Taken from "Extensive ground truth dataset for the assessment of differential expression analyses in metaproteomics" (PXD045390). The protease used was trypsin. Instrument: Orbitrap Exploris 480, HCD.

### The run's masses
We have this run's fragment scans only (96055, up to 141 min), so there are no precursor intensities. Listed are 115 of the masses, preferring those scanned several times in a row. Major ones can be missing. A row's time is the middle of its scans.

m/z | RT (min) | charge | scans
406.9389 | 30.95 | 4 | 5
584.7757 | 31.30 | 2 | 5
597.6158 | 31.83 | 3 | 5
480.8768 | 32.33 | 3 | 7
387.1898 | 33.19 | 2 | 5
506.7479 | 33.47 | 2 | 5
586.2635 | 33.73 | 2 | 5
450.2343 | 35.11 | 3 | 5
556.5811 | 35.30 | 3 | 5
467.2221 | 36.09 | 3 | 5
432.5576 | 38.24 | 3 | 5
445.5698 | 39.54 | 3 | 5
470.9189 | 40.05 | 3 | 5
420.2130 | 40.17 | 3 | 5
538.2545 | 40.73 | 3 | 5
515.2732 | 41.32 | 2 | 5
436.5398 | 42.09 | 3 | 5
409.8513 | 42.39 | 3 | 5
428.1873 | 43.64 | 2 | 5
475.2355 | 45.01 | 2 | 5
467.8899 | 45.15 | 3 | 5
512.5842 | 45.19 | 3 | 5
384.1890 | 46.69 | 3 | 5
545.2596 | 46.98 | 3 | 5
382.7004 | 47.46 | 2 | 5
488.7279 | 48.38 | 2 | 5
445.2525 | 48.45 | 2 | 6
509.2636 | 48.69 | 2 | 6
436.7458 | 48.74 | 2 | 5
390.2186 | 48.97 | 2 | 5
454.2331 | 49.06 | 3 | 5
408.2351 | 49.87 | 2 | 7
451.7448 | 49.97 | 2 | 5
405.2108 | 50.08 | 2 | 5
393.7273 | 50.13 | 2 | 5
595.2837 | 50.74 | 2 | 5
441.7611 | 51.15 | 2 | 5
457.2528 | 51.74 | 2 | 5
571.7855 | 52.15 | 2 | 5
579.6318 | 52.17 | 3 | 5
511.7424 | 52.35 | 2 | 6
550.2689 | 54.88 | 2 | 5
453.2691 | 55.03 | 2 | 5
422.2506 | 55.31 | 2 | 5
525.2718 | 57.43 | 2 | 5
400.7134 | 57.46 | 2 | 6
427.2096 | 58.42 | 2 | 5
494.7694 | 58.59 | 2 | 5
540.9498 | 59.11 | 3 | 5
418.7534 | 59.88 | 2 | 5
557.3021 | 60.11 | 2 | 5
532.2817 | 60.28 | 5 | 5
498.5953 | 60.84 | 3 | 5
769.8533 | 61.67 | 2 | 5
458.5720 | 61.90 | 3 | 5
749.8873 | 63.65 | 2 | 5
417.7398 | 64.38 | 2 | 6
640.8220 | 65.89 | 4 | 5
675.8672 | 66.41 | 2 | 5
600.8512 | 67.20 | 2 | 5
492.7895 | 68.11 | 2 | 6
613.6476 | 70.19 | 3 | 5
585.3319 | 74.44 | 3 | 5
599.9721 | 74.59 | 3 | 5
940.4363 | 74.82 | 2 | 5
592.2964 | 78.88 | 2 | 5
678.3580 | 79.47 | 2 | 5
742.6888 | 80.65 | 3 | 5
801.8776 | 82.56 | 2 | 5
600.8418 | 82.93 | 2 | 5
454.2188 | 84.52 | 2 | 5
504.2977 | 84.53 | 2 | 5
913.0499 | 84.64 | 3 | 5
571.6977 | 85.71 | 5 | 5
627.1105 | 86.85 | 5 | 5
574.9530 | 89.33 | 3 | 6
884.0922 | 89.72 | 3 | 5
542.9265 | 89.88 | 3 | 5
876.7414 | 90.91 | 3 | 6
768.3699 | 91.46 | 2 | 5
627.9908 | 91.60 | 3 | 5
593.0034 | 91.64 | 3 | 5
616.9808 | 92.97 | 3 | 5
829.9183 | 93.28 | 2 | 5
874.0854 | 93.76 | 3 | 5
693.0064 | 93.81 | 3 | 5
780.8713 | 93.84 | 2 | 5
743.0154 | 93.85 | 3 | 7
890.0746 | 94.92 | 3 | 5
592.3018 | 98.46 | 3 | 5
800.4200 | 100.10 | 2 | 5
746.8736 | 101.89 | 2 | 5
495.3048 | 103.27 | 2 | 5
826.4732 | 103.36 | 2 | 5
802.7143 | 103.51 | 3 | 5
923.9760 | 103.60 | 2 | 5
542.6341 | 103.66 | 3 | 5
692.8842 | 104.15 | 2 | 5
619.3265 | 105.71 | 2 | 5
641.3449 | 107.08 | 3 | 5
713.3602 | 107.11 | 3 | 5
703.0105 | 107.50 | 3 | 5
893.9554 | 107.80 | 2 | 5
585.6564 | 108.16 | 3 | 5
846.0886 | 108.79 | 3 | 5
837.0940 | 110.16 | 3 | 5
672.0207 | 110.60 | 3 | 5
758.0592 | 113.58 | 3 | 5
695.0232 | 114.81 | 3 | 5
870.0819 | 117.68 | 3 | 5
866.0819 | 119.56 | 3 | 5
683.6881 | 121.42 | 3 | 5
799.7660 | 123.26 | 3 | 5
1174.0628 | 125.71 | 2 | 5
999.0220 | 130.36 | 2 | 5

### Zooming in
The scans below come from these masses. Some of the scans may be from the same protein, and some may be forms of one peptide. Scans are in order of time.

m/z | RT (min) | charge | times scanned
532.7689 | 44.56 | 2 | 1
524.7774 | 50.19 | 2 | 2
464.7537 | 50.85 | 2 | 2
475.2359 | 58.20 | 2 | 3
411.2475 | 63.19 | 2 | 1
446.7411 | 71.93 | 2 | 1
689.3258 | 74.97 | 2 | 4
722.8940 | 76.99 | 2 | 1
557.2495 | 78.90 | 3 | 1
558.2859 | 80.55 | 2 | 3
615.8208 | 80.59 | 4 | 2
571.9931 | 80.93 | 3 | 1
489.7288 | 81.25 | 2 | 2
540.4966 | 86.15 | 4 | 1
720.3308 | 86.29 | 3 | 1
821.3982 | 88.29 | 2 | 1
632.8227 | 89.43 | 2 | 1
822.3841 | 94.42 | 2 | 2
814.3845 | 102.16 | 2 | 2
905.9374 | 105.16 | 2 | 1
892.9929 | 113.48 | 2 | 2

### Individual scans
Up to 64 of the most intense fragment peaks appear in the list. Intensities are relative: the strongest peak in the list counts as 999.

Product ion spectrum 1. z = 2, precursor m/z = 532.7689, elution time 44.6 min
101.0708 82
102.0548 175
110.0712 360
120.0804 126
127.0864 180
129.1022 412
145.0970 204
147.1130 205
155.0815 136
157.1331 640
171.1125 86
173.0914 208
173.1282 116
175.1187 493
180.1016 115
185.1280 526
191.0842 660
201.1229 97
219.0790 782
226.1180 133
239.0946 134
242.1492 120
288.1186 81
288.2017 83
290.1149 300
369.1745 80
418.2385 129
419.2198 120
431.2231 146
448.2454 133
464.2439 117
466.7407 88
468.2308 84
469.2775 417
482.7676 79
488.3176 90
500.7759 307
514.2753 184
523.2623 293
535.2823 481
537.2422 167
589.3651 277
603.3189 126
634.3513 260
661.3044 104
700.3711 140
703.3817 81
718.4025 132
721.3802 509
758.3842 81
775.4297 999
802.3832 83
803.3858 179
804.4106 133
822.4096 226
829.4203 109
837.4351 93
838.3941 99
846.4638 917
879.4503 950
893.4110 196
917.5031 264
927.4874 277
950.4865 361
Match: M[Oxidation]AAGETTVIR
Match confidence: good, 90%
Also possible: none found
Matched peaks: imm(E) at 102.0548; b2-CH4SO at 155.0815; y1 at 175.1187; a2 at 191.0842; b2 at 219.0790; b3-CH4SO at 226.1180; internal-GET at 288.1186; y2 at 288.2017; b3 at 290.1149; y4 at 488.3176; precursor-CH4SO++ at 500.7759; y5 at 589.3651; y6 at 718.4025; y7 at 775.4297; y8 at 846.4638; y9 at 917.5031
Looks chimeric with: LAGTSVSSVSR (2+, m/z 532.29): b2 at 185.1280; b3 at 242.1492; y5 at 535.2823; y6 at 634.3513; y7 at 721.3802; y9 at 879.4503; y10 at 950.4865

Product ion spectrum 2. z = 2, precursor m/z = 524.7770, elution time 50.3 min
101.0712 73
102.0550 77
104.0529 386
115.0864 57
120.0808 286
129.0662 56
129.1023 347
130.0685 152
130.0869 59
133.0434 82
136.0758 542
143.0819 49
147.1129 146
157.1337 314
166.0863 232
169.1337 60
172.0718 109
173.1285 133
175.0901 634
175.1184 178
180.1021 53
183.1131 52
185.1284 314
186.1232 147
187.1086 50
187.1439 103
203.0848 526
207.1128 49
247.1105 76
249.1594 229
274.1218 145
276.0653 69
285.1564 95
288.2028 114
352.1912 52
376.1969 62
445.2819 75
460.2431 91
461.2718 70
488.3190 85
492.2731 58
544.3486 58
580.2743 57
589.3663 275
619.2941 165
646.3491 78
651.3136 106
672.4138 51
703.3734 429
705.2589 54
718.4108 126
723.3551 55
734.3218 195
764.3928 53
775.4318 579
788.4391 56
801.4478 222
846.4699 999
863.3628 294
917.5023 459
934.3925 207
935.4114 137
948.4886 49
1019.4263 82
Relative to scan 1, the neutral mass is about 15.98 Da lighter. Recurring here: that scan's y1, y2, y4, y5, y6, y7, y8 and y9.
Match: MAAGETTVIR
Match confidence: firm, 99%
Also possible: none found
Matched peaks: imm(E) at 102.0550; imm(M) at 104.0529; a2 at 175.0901; y1 at 175.1184; b2 at 203.0848; b3 at 274.1218; y2 at 288.2028; y4 at 488.3190; y5 at 589.3663; y6 at 718.4108; y7 at 775.4318; y8 at 846.4699; y9 at 917.5023
Looks chimeric with: LAEDGWNSR (2+, m/z 524.25): b2 at 185.1284; y3 at 376.1969; y5 at 619.2941; y6 at 734.3218; y7 at 863.3628

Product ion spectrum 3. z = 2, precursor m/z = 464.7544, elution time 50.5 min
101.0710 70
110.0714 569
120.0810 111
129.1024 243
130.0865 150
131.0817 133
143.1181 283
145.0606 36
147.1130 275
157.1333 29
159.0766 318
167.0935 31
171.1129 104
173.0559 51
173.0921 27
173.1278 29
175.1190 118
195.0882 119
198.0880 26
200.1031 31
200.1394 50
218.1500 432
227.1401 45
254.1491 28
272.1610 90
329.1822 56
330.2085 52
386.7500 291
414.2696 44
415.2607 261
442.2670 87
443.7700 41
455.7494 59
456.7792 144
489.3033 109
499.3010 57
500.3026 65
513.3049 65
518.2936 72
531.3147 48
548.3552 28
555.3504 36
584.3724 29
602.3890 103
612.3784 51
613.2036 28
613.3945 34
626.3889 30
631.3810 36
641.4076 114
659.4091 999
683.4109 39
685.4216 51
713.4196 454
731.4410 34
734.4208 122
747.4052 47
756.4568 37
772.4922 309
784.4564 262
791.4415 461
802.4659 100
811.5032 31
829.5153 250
Match: HGGEFILR
Match confidence: firm, 98%
Also possible: none found
Matched peaks: imm(H) at 110.0714; imm(F) at 120.0810; a2 at 167.0935; y1 at 175.1190; b2 at 195.0882; precursor-H2O++ at 455.7494; y4 at 548.3552; y6 at 734.4208; y7 at 791.4415

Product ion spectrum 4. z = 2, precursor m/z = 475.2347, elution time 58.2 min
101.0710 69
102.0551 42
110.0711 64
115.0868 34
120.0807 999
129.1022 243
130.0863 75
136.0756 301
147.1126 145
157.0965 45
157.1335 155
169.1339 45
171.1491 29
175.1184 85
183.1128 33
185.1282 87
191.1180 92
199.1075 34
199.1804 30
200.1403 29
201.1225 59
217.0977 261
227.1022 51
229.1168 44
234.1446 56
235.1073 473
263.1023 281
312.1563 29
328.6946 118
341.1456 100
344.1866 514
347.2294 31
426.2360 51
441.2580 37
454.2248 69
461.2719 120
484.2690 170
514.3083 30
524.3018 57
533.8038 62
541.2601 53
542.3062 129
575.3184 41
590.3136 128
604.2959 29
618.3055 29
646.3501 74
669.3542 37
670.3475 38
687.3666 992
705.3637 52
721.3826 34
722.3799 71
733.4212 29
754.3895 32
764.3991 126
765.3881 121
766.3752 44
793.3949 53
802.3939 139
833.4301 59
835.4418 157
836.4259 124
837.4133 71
Match: FDPENLSK
Match confidence: firm, 99%
Also possible: none found
Matched peaks: imm(E) at 102.0551; imm(F) at 120.0807; y1-H2O at 129.1022; y1-NH3 at 130.0863; y1 at 147.1126; internal-LS-H2O at 183.1128; internal-PE-CO at 199.1075; internal-LS at 201.1225; internal-PE at 227.1022; y2 at 234.1446; a2 at 235.1073; b2 at 263.1023; internal-PEN at 341.1456; y6++ at 344.1866; y3 at 347.2294; y4 at 461.2719; internal-PENLS at 541.2601; y5 at 590.3136; y6-H2O at 669.3542; y6 at 687.3666; y7 at 802.3939
Looks chimeric with: RVGGATYQVPVDVRPER (4+, m/z 475.51): y1 at 175.1184; b5 at 441.2580; b6 at 542.3062; b7 at 705.3637; b8 at 833.4301

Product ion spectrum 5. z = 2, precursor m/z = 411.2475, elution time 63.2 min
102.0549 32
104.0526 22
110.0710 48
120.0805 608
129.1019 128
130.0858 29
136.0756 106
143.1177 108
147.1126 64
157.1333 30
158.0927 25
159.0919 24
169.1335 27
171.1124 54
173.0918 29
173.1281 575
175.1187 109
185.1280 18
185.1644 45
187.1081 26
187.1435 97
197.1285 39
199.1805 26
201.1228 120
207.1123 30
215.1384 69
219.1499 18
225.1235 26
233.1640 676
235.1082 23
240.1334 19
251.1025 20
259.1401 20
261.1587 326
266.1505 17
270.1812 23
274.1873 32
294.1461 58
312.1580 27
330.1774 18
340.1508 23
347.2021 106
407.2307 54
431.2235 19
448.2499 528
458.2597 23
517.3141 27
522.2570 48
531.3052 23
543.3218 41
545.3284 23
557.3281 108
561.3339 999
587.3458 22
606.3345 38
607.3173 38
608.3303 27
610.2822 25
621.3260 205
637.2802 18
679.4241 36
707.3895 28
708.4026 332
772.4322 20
Match: LFITATR
Match confidence: good, 95%
Also possible: none found
Matched peaks: imm(F) at 120.0805; y1-NH3 at 158.0927; internal-TA at 173.0918; y1 at 175.1187; internal-IT-CO at 187.1435; internal-IT-H2O at 197.1285; internal-IT at 215.1384; a2 at 233.1640; y2-NH3 at 259.1401; b2 at 261.1587; y3-NH3 at 330.1774; y3 at 347.2021; y4-NH3 at 431.2235; y4 at 448.2499; y5-H2O at 543.3218; y5 at 561.3339; y6 at 708.4026

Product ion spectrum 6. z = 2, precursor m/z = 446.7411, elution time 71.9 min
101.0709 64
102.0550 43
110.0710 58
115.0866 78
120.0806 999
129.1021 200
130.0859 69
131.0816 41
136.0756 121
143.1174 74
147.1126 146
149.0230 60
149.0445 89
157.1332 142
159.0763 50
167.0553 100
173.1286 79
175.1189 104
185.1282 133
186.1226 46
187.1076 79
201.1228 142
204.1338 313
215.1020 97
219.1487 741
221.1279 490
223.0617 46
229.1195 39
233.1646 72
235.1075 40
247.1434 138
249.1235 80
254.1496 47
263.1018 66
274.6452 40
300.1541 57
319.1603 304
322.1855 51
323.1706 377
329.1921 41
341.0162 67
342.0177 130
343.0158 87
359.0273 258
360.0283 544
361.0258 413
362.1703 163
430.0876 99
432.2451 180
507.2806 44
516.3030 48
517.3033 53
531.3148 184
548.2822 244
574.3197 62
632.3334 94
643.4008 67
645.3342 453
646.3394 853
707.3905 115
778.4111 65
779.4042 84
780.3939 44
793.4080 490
Match: VFDVIDGK
Match confidence: firm, 99%
Also possible: none found
Matched peaks: imm(F) at 120.0806; y1-H2O at 129.1021; y1-NH3 at 130.0859; y1 at 147.1126; y2-H2O at 186.1226; y2-NH3 at 187.1076; internal-ID-CO at 201.1228; y2 at 204.1338; internal-DV at 215.1020; a2 at 219.1487; internal-ID at 229.1195; internal-FD-CO at 235.1075; b2 at 247.1434; internal-FD at 263.1018; y3 at 319.1603; b3 at 362.1703; y4 at 432.2451; y5 at 531.3148; b5 at 574.3197; y6 at 646.3394; y7 at 793.4080

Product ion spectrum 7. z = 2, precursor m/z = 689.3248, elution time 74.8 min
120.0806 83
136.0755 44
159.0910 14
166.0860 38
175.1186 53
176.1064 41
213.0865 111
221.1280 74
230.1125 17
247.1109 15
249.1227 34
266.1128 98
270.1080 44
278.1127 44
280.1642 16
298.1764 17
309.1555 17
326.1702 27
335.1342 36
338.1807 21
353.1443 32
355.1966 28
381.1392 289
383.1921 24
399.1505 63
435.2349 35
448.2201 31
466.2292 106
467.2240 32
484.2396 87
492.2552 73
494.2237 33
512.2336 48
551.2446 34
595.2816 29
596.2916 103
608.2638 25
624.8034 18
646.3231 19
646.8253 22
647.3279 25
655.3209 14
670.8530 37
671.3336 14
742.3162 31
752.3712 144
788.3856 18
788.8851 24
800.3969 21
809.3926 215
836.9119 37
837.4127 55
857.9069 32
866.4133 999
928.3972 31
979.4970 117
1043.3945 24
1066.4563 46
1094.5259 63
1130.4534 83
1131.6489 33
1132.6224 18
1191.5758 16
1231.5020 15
Match: EGPDIGGPYGPYR
Match confidence: firm, 99%
Also possible: none found
Matched peaks: imm(Y) at 136.0755; y1 at 175.1186; internal-PD at 213.0865; b3-H2O at 266.1128; internal-GPD at 270.1080; internal-PDI at 326.1702; y2 at 338.1807; b4-H2O at 381.1392; internal-GPDI at 383.1921; b4 at 399.1505; y3 at 435.2349; a5 at 484.2396; y4 at 492.2552; b5-H2O at 494.2237; b5 at 512.2336; b6-H2O at 551.2446; y11++ at 596.2916; b7-H2O at 608.2638; y12++ at 624.8034; y5 at 655.3209; y6 at 752.3712; y7 at 809.3926; y8 at 866.4133; y9 at 979.4970; y10 at 1094.5259; y11 at 1191.5758
Looks chimeric with: FTSDWM[Oxidation]QEYR (2+, m/z 689.79): b2 at 249.1227; y3 at 467.2240; y4 at 595.2816; y5 at 742.3162; y6 at 928.3972; y8 at 1130.4534; y9 at 1231.5020

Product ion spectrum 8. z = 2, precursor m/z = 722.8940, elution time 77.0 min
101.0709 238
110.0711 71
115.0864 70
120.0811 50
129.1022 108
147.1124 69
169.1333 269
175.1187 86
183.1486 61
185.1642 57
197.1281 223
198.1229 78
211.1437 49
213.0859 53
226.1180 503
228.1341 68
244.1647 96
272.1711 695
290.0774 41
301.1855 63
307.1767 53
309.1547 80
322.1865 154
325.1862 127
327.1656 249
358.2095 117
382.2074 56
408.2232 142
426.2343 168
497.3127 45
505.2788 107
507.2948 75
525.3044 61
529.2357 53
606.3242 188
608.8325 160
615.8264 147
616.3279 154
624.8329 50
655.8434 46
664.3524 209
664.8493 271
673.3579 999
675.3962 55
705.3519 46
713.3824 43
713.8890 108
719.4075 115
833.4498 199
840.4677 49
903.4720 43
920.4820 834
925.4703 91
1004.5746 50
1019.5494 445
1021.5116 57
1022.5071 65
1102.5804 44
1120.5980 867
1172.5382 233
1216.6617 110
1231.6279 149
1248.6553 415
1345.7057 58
Match: VPQTVSNLTFGGPK
Match confidence: firm, 99%
Also possible: none found
Matched peaks: imm(Q) at 101.0709; imm(F) at 120.0811; y1-H2O at 129.1022; y1 at 147.1124; a2 at 169.1333; b2 at 197.1281; internal-PQ-CO at 198.1229; internal-PQ at 226.1180; internal-NL at 228.1341; y2 at 244.1647; y3 at 301.1855; b3-H2O at 307.1767; internal-PQT-H2O at 309.1547; b3 at 325.1862; internal-PQT at 327.1656; y4 at 358.2095; b4-H2O at 408.2232; b4 at 426.2343; y5 at 505.2788; b5-H2O at 507.2948; b5 at 525.3044; y6 at 606.3242; y12-H2O++ at 615.8264; y12-H2O++ isotope at 616.3279; y12++ at 624.8329; y13-H2O++ at 664.3524; y13-NH3++ at 664.8493; y13++ at 673.3579; precursor-H2O++ at 713.8890; y7 at 719.4075; y8 at 833.4498; y9 at 920.4820; y10 at 1019.5494; y11-H2O at 1102.5804; y11 at 1120.5980; y12-NH3 at 1231.6279; y12 at 1248.6553; y13 at 1345.7057

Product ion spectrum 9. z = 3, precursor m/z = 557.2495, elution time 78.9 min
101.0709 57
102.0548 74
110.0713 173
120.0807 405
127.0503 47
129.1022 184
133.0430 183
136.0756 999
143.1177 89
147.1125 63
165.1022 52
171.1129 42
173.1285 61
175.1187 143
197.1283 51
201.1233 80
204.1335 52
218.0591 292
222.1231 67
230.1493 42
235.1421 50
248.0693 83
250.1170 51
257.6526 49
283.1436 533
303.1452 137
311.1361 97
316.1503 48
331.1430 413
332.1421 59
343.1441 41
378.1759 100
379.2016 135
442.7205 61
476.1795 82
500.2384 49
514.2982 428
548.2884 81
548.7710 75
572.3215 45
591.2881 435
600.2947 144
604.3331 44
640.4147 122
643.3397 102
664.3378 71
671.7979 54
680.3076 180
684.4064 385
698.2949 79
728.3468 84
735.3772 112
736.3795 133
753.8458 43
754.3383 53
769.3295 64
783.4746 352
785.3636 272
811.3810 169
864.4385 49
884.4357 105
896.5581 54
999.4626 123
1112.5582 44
Match: YFC[Carbamidomethyl]SLDVGHPDGFR
Match confidence: firm, 99%
Also possible: none found
Matched peaks: imm(H) at 110.0713; imm(F) at 120.0807; imm(C(cam)) at 133.0430; imm(Y) at 136.0756; internal-SL-CO at 173.1285; y1 at 175.1187; internal-SL at 201.1233; internal-C[Carbamidomethyl]S at 248.0693; a2 at 283.1436; b2 at 311.1361; internal-SLD at 316.1503; y3 at 379.2016; y8++ at 442.7205; internal-C[Carbamidomethyl]SLD at 476.1795; y9++ at 500.2384; y5 at 591.2881; y11++ at 600.2947; y12-NH3++ at 671.7979; y12++ at 680.3076; y6 at 728.3468; y13++ at 753.8458; y7 at 785.3636; y8 at 884.4357; y9 at 999.4626; y10 at 1112.5582
Looks chimeric with: C[Carbamidomethyl]GIVGLPNVGK (2+, m/z 557.31): y1 at 147.1125; y2 at 204.1335; b2 at 218.0591; b3 at 331.1430; y5 at 514.2982; y7 at 684.4064; y8 at 783.4746; y9 at 896.5581

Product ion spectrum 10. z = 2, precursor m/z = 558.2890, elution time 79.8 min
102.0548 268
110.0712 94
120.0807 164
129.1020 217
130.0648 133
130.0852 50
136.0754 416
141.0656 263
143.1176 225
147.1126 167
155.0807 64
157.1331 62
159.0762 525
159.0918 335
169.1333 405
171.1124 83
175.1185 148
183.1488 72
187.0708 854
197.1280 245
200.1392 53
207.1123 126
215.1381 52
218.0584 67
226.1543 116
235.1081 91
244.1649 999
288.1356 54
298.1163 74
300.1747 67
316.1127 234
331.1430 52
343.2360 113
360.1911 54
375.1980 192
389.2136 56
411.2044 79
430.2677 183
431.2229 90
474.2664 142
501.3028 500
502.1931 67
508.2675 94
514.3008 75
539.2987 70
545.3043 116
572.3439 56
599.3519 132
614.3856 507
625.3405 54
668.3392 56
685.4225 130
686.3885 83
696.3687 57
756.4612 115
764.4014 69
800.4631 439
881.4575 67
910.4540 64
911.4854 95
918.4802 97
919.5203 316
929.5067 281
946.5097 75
Match: GEEWLASVPK
Match confidence: firm, 99%
Also possible: none found
Matched peaks: imm(E) at 102.0548; y1-H2O at 129.1020; y1-NH3 at 130.0852; y1 at 147.1126; a2 at 159.0762; imm(W) at 159.0918; b2 at 187.0708; y2-H2O at 226.1543; y2 at 244.1649; b3 at 316.1127; y3 at 343.2360; y4 at 430.2677; y5 at 501.3028; b4 at 502.1931; y6 at 614.3856; y7 at 800.4631; y8 at 929.5067
Looks chimeric with: PVYALGGLTPK (2+, m/z 558.33): b2 at 197.1280; b3 at 360.1911; y7 at 685.4225; y8 at 756.4612; y9 at 919.5203

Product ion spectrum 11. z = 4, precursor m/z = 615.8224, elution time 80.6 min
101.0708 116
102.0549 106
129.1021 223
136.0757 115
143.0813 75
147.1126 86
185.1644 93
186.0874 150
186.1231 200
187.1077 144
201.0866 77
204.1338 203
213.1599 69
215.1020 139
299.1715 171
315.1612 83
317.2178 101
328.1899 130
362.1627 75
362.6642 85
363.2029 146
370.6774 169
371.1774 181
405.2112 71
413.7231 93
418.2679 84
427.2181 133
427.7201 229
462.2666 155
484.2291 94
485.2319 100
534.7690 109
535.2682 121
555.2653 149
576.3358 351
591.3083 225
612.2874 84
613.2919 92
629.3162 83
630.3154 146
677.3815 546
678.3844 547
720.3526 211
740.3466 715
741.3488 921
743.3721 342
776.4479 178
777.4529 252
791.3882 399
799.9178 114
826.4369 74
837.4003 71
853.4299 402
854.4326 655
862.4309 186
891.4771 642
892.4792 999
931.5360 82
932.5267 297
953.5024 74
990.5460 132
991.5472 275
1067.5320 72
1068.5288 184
Match: AAGKPPKYDGLC[Carbamidomethyl]LNLAAEEVTSR
Match confidence: good, 90%
Also possible: none found
Matched peaks: imm(E) at 102.0549; imm(Y) at 136.0757; b2 at 143.0813; y3 at 363.2029; y4 at 462.2666; y5 at 591.3083; y6 at 720.3526; b14++ at 743.3721; y7 at 791.3882; b15++ at 799.9178; b16-H2O++ at 826.4369; y8 at 862.4309
Looks chimeric with: AGHFAAGQLVDVTGTTIGK (3+, m/z 615.00): y1 at 147.1126; y2 at 204.1338; y3 at 317.2178; y4 at 418.2679; b5 at 484.2291; b6 at 555.2653; y6 at 576.3358; b7 at 612.2874; y7 at 677.3815; b8 at 740.3466; y8 at 776.4479; b9 at 853.4299; y9 at 891.4771; y10 at 990.5460; b11 at 1067.5320

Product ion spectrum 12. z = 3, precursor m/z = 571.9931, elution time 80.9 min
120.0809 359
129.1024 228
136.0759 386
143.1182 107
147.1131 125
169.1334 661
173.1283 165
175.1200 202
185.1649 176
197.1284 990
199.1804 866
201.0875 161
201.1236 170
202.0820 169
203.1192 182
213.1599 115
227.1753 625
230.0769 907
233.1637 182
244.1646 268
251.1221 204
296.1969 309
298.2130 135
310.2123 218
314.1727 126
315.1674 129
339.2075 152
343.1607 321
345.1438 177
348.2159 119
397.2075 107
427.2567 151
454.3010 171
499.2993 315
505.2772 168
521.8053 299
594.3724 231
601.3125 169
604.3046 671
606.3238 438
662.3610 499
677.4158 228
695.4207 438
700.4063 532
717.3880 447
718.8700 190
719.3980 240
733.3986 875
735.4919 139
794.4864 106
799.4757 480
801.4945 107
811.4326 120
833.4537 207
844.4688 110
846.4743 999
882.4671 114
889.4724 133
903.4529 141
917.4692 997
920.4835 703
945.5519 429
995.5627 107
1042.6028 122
Compared with scan 8, this peptide measures about 269.18 Da heavier. Shared peaks include that scan's y1, y2, y5, y6, y8 and y9. Moved by the same mass: that scan's b3 to 594.3724 (b5 here), b4 to 695.4207 (b6 here), b5 to 794.4864 (b7 here).
Match: IRVPQTVSNLTFGGPK
Match confidence: firm, 99%
Also possible: none found
Matched peaks: imm(F) at 120.0809; y1-H2O at 129.1024; y1 at 147.1131; y2 at 244.1646; internal-SNL at 315.1674; b6-H2O++ at 339.2075; b6++ at 348.2159; y5 at 505.2772; b5 at 594.3724; y6 at 606.3238; b6-H2O at 677.4158; b6 at 695.4207; b7 at 794.4864; y8 at 833.4537; y9-NH3 at 903.4529; y9 at 920.4835; b9 at 995.5627
Looks chimeric with: VPVIAYGPGIR (2+, m/z 571.34): y1 at 175.1200; b2 at 197.1284; b3 at 296.1969; y5 at 499.2993; y6 at 662.3610; b7 at 700.4063; y7 at 733.3986; y9 at 945.5519; y10 at 1042.6028

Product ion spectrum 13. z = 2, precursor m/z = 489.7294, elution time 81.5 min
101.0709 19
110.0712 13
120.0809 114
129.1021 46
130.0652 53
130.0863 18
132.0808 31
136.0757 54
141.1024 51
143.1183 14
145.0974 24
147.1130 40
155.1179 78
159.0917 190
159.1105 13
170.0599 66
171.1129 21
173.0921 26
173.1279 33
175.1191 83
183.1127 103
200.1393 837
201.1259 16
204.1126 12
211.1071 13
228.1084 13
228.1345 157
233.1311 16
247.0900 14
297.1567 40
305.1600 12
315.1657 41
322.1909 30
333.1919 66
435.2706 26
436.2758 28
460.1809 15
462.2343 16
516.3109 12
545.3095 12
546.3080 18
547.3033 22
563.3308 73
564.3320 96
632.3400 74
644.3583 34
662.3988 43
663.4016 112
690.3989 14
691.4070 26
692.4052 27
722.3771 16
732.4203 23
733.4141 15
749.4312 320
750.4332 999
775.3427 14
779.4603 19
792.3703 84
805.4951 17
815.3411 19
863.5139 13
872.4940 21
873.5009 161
Match: WC[Carbamidomethyl]GLEWK
Match confidence: good, 90%
Also possible: none found
Matched peaks: y1-H2O at 129.1021; y1-NH3 at 130.0863; y1 at 147.1130; imm(W) at 159.0917; y2 at 333.1919; y3 at 462.2343; y5 at 632.3400; y6-NH3 at 775.3427; y6 at 792.3703

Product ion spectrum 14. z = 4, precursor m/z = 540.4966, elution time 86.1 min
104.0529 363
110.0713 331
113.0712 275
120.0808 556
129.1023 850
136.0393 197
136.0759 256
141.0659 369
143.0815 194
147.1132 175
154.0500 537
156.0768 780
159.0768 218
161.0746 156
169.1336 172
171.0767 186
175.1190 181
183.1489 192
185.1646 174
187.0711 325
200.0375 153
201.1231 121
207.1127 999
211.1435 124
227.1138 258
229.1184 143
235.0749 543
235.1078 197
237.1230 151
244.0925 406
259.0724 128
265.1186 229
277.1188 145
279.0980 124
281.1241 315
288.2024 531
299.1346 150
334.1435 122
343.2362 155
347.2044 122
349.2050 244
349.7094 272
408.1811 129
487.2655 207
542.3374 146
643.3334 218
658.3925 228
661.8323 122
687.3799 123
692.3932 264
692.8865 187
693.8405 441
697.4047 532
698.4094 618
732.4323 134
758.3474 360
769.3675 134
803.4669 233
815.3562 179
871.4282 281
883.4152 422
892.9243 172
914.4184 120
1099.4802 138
Match: ADGMPTYHMANVIDDHLMK
Match confidence: good, 90%
Also possible: none found
Matched peaks: imm(M) at 104.0529; imm(H) at 110.0713; y1-H2O at 129.1023; imm(Y) at 136.0759; y1 at 147.1132; a2 at 159.0768; b2 at 187.0711; b3 at 244.0925; y6 at 758.3474; y7 at 871.4282; y15++ at 892.9243

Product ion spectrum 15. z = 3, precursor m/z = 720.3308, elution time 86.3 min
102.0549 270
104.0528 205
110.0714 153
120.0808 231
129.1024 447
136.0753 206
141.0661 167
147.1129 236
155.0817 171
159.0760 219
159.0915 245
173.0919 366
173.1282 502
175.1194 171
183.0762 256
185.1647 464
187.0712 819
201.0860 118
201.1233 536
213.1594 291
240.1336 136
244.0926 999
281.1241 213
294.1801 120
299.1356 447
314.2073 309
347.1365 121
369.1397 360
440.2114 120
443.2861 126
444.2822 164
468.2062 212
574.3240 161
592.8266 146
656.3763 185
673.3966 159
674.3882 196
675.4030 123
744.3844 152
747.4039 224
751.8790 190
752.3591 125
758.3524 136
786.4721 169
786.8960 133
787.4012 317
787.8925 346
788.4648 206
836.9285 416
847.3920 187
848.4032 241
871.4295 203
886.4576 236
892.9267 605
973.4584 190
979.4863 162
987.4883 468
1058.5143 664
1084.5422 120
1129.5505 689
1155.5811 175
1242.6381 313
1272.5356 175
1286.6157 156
Same neutral mass as scan 14, in a different charge state and at about the same time. The peaks in common include scan 14's b2, b3, y1, y6, y7 and y15++.
Match: ADGMPTYHMANVIDDHLMK
Match confidence: firm, 99%
Also possible: none found
Matched peaks: imm(M) at 104.0528; imm(H) at 110.0714; y1-H2O at 129.1024; imm(Y) at 136.0753; y1 at 147.1129; a2 at 159.0760; b2 at 187.0712; b3 at 244.0926; y6 at 758.3524; y7 at 871.4295; y15++ at 892.9267; y9 at 1084.5422; y10 at 1155.5811; y11 at 1286.6157

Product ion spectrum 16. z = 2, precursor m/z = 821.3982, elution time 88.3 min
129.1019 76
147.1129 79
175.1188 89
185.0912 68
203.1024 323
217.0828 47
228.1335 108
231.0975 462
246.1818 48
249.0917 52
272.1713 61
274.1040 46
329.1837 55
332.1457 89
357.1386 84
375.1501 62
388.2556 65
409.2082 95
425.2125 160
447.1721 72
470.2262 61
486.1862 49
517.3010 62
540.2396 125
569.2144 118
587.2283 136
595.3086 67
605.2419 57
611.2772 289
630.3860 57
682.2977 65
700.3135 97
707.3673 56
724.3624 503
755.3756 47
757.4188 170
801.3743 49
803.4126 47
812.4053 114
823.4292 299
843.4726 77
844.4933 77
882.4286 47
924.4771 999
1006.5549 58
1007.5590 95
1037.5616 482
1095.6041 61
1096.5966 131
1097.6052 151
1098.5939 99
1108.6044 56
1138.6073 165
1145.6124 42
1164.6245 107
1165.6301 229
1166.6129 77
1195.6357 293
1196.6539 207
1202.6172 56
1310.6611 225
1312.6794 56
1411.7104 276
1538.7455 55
Match: TETDGTITVLADSYR
Match confidence: firm, 99%
Also possible: none found
Matched peaks: y1 at 175.1188; a2 at 203.1024; internal-TD at 217.0828; b2 at 231.0975; internal-TDG at 274.1040; b3 at 332.1457; internal-TDGT at 375.1501; y3 at 425.2125; b4 at 447.1721; b5-H2O at 486.1862; y4 at 540.2396; b6-H2O at 587.2283; b6 at 605.2419; y5 at 611.2772; b7-H2O at 700.3135; y6 at 724.3624; y7 at 823.4292; y8 at 924.4771; y9 at 1037.5616; y10 at 1138.6073; y11 at 1195.6357; y12 at 1310.6611; y13 at 1411.7104
Looks chimeric with: INTM[Oxidation]GTYNVIEAAVK (2+, m/z 820.42): y1 at 147.1129; b2 at 228.1335; y2 at 246.1818; b3 at 329.1837; y4 at 388.2556; y5 at 517.3010; y6 at 630.3860; y9 at 1006.5549; y11 at 1164.6245

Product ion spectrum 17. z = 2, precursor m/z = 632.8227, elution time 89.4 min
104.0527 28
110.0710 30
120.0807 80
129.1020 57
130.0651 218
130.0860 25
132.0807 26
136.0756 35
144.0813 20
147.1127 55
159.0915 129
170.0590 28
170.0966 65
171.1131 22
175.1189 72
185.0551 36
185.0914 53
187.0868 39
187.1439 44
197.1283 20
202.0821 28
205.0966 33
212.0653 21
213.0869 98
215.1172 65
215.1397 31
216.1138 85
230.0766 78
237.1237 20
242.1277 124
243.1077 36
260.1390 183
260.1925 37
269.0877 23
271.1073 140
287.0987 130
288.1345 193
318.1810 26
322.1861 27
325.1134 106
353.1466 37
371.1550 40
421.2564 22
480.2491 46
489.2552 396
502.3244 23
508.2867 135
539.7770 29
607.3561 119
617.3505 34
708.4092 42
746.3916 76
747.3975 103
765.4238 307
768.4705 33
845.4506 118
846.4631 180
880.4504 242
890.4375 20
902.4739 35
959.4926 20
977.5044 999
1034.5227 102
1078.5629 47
Match: WTPDGTVSVFR
Match confidence: firm, 99%
Also possible: none found
Matched peaks: imm(F) at 120.0807; imm(W) at 159.0915; y1 at 175.1189; internal-PD-CO at 185.0914; internal-PD at 213.0869; a2 at 260.1390; b2 at 288.1345; y2 at 322.1861; internal-TPDG at 371.1550; y3 at 421.2564; y9-H2O++ at 480.2491; y9++ at 489.2552; y4 at 508.2867; y10++ at 539.7770; y5 at 607.3561; y6 at 708.4092; y7 at 765.4238; y8 at 880.4504; y9-H2O at 959.4926; y9 at 977.5044; y10 at 1078.5629
Looks chimeric with: DNGMVEDLELK (2+, m/z 631.80): y1 at 147.1127; b2 at 230.0766; b3 at 287.0987; y4 at 502.3244; y5 at 617.3505; y6 at 746.3916

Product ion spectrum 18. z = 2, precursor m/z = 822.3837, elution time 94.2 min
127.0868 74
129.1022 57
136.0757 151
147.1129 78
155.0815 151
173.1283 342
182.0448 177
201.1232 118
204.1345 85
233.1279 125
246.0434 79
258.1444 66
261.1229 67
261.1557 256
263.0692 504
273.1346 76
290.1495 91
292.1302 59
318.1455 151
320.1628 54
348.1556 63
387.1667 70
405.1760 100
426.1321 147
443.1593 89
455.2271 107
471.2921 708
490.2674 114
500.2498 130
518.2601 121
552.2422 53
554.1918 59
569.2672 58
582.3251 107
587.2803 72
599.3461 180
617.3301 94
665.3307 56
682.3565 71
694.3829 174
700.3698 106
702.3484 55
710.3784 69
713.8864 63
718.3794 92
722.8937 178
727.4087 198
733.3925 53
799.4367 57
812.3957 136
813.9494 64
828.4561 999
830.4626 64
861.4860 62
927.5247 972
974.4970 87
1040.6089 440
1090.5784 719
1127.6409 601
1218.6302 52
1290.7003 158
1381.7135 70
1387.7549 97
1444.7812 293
Match: DM[Oxidation]YQPYAQELLEK
Match confidence: good, 90%
Also possible: none found
Matched peaks: y1-H2O at 129.1022; imm(Y) at 136.0757; y1 at 147.1129; y2-H2O at 258.1444; b2 at 263.0692; b3 at 426.1321; b4 at 554.1918; y7 at 830.4626; y9 at 1090.5784; y10 at 1218.6302
Looks chimeric with: SIGPYSLVTQQPLGGK (2+, m/z 822.95): b2 at 201.1232; y2 at 204.1345; y3 at 261.1557; y5 at 471.2921; b5 at 518.2601; b7 at 718.3794; y7 at 727.4087; y8 at 828.4561; y9 at 927.5247; y10 at 1040.6089; y11 at 1127.6409; y12 at 1290.7003; y13 at 1387.7549; y14 at 1444.7812

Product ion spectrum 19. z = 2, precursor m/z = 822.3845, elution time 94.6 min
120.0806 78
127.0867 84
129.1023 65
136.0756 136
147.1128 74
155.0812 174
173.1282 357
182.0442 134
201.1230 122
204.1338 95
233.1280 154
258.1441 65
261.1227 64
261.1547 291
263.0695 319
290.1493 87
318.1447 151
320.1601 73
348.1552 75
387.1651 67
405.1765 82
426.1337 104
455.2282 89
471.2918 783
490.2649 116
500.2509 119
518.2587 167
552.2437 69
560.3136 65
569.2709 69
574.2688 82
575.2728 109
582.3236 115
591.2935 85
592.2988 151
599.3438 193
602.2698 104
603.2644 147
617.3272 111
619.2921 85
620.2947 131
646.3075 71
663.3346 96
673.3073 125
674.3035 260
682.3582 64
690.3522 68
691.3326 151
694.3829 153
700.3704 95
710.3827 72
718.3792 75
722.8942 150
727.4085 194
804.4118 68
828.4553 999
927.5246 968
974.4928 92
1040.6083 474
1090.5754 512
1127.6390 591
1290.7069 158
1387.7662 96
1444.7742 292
Same precursor as scan 18 and at about the same time. Recurring here: scan 18's b2, b3, y1 and y9.
Match: DM[Oxidation]YQPYAQELLEK
Match confidence: good, 90%
Also possible: none found
Matched peaks: y1-H2O at 129.1023; imm(Y) at 136.0756; y1 at 147.1128; y2-H2O at 258.1441; b2 at 263.0695; b3 at 426.1337; y11-H2O++ at 682.3582; y9 at 1090.5754
Looks chimeric with: SIGPYSLVTQQPLGGK (2+, m/z 822.95): b2 at 201.1230; y2 at 204.1338; y3 at 261.1547; y5 at 471.2918; b5 at 518.2587; b7 at 718.3792; y7 at 727.4085; y8 at 828.4553; y9 at 927.5246; y10 at 1040.6083; y11 at 1127.6390; y12 at 1290.7069; y13 at 1387.7662; y14 at 1444.7742

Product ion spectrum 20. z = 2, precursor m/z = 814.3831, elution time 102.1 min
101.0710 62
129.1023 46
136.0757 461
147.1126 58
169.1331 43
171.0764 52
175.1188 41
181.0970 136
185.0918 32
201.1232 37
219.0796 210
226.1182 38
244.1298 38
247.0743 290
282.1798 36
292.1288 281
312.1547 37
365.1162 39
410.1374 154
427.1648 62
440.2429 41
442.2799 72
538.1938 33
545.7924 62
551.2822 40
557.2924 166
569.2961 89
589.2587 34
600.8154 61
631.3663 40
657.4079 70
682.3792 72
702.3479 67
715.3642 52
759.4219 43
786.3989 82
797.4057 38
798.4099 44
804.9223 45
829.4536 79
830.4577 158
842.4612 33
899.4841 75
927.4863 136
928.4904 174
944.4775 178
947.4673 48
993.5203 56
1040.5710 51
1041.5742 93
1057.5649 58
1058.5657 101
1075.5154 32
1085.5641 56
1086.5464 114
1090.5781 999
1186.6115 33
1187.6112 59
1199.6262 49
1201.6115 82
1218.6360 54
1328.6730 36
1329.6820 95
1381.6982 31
Relative to scan 18, the neutral mass is about 16.00 Da lighter. Recurring here: that scan's y1, y7, y9 and y10. Moved by the same mass: that scan's b2 to 247.0743, b3 to 410.1374, b4 to 538.1938.
Match: DMYQPYAQELLEK
Match confidence: firm, 99%
Also possible: none found
Matched peaks: imm(Q) at 101.0710; y1-H2O at 129.1023; imm(Y) at 136.0757; y1 at 147.1126; a2 at 219.0796; internal-QP at 226.1182; b2 at 247.0743; internal-YQ at 292.1288; b3 at 410.1374; b4 at 538.1938; y9++ at 545.7924; internal-PYAQE at 589.2587; y10-H2O++ at 600.8154; y5 at 631.3663; internal-PYAQEL at 702.3479; y6 at 759.4219; y7 at 830.4577; y8 at 993.5203; y9 at 1090.5781; y10-NH3 at 1201.6115; y10 at 1218.6360; y11 at 1381.6982
Looks chimeric with: SPNPFWLASAPPTDK (2+, m/z 814.40): b2 at 185.0918; y5 at 557.2924; y7 at 715.3642; y8 at 786.3989; y9 at 899.4841; y10 at 1085.5641; y12 at 1329.6820

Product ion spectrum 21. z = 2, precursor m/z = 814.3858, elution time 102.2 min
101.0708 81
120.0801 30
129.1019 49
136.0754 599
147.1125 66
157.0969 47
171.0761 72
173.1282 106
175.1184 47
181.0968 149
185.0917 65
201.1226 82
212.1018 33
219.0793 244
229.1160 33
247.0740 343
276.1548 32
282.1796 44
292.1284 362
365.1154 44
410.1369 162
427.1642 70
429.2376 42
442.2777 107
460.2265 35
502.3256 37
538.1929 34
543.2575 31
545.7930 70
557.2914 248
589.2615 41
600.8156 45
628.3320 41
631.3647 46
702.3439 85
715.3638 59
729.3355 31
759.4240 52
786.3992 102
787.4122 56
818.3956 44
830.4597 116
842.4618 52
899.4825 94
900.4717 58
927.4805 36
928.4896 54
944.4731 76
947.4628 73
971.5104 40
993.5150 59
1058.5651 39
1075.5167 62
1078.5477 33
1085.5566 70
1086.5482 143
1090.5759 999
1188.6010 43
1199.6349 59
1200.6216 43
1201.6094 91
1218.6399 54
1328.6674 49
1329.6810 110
Same precursor as scan 20 and at about the same time. Shared peaks include that scan's y1, y5, y6, y7, y8, y9, y9++ and y10.
Match: DMYQPYAQELLEK
Match confidence: firm, 99%
Also possible: none found
Matched peaks: imm(Q) at 101.0708; y1-H2O at 129.1019; imm(Y) at 136.0754; y1 at 147.1125; a2 at 219.0793; b2 at 247.0740; y2 at 276.1548; internal-YQ at 292.1284; b3 at 410.1369; y4 at 502.3256; b4 at 538.1929; y9++ at 545.7930; internal-PYAQE at 589.2615; y10-H2O++ at 600.8156; y5 at 631.3647; internal-PYAQEL at 702.3439; y6 at 759.4240; y7 at 830.4597; y8 at 993.5150; y9 at 1090.5759; y10-H2O at 1200.6216; y10-NH3 at 1201.6094; y10 at 1218.6399
Looks chimeric with: SPNPFWLASAPPTDK (2+, m/z 814.40): b2 at 185.0917; b5 at 543.2575; y5 at 557.2914; y6 at 628.3320; y7 at 715.3638; b6 at 729.3355; y8 at 786.3992; y9 at 899.4825; y10 at 1085.5566; y12 at 1329.6810

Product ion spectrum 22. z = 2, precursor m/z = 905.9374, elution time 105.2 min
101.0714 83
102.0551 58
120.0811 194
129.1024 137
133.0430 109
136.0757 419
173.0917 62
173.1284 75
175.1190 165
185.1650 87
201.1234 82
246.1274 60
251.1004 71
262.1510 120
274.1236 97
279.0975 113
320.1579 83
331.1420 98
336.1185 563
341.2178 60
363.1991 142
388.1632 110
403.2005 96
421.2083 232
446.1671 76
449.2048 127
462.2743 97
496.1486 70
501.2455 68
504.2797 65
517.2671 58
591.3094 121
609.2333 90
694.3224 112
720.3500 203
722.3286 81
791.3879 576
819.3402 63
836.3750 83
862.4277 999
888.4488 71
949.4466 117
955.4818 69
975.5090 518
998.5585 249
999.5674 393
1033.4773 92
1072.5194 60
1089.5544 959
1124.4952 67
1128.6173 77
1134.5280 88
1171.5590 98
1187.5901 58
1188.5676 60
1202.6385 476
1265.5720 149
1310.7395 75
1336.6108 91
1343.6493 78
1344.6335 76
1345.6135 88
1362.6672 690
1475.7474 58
Against scan 11, the neutral mass is about 649.40 Da lighter. Shared peaks include scan 11's y3, y5, y6, y7 and y8.
Match: YDGLC[Carbamidomethyl]LNLAAEEVTSR
Match confidence: firm, 99%
Also possible: none found
Matched peaks: imm(E) at 102.0551; imm(C(cam)) at 133.0430; imm(Y) at 136.0757; internal-VT-CO at 173.1284; y1 at 175.1190; internal-VT at 201.1234; internal-LC[Carbamidomethyl]-CO at 246.1274; a2 at 251.1004; y2 at 262.1510; internal-LC[Carbamidomethyl] at 274.1236; b2 at 279.0975; internal-GLC[Carbamidomethyl] at 331.1420; b3 at 336.1185; internal-LNL at 341.2178; y3 at 363.1991; internal-C[Carbamidomethyl]LN at 388.1632; a4 at 421.2083; internal-DGLC[Carbamidomethyl] at 446.1671; b4 at 449.2048; internal-LC[Carbamidomethyl]LN at 501.2455; y5 at 591.3094; b5 at 609.2333; y6 at 720.3500; y7 at 791.3879; b7-NH3 at 819.3402; y8 at 862.4277; b8 at 949.4466; y9 at 975.5090; y10-NH3 at 1072.5194; y10 at 1089.5544; y11 at 1202.6385; y12 at 1362.6672; y13 at 1475.7474

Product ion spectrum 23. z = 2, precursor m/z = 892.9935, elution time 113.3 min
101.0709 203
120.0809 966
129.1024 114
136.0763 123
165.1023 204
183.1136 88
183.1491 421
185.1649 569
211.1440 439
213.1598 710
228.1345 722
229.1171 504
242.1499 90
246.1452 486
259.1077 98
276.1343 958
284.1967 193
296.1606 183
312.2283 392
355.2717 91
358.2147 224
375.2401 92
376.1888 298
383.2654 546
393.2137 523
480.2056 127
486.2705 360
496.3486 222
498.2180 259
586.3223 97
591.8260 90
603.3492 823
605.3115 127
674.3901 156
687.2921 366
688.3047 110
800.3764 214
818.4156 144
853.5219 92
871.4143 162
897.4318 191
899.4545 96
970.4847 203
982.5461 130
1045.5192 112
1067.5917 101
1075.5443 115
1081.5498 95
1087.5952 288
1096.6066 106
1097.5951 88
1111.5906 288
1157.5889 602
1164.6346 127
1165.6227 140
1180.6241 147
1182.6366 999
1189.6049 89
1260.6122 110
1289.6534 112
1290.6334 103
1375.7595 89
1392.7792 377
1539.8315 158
Match: unidentified

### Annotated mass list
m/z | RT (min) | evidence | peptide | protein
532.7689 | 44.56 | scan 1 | M[Oxidation]AAGETTVIR | gltX
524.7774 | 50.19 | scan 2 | MAAGETTVIR | gltX
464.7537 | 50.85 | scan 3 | HGGEFILR | gltX
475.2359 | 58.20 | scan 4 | FDPENLSK | gltX
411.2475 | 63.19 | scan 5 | LFITATR | SMP-30/Gluconolactonase/LRE-like region domain-containing protein (Q1MBF4)
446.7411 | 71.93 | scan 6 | VFDVIDGK | SMP-30/Gluconolactonase/LRE-like region domain-containing protein (Q1MBF4)
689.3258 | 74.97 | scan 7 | EGPDIGGPYGPYR | gltX
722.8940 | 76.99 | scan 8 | VPQTVSNLTFGGPK | SMP-30/Gluconolactonase/LRE-like region domain-containing protein (Q1MBF4)
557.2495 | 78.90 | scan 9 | YFC[Carbamidomethyl]SLDVGHPDGFR | SMP-30/Gluconolactonase/LRE-like region domain-containing protein (Q1MBF4)
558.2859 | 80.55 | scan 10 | GEEWLASVPK | gltX
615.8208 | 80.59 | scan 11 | AAGKPPKYDGLC[Carbamidomethyl]LNLAAEEVTSR | gltX
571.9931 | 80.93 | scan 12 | IRVPQTVSNLTFGGPK | SMP-30/Gluconolactonase/LRE-like region domain-containing protein (Q1MBF4)
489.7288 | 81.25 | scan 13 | WC[Carbamidomethyl]GLEWK | gltX
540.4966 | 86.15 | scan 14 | ADGMPTYHMANVIDDHLMK | gltX
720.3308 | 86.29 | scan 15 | ADGMPTYHMANVIDDHLMK | gltX
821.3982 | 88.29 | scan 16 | TETDGTITVLADSYR | SMP-30/Gluconolactonase/LRE-like region domain-containing protein (Q1MBF4)
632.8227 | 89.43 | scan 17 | WTPDGTVSVFR | SMP-30/Gluconolactonase/LRE-like region domain-containing protein (Q1MBF4)
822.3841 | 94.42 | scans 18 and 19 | DM[Oxidation]YQPYAQELLEK | gltX
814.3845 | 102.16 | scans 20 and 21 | DMYQPYAQELLEK | gltX
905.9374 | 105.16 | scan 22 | YDGLC[Carbamidomethyl]LNLAAEEVTSR | gltX
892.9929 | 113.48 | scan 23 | unlabelled | -

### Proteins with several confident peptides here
- Scans 1, 2, 3, 4, 7, 10, 11, 13, 14, 15, 18, 19, 20, 21 and 22: 10 peptides of Glutamate--tRNA ligase (gltX, Q1MBL0, Rhizobium johnstonii). These scans cover residues 40-47, 70-89, 95-107, 129-161, 195-213, 220-229 and 307-314 of its 488 residues.
- Scans 5, 6, 8, 9, 12, 16 and 17: 7 peptides of SMP-30/Gluconolactonase/LRE-like region domain-containing protein (RL4240, Q1MBF4, Rhizobium johnstonii). These scans cover residues 59-69, 99-113, 208-215, 222-235, 263-278 and 282-288 of its 303 residues.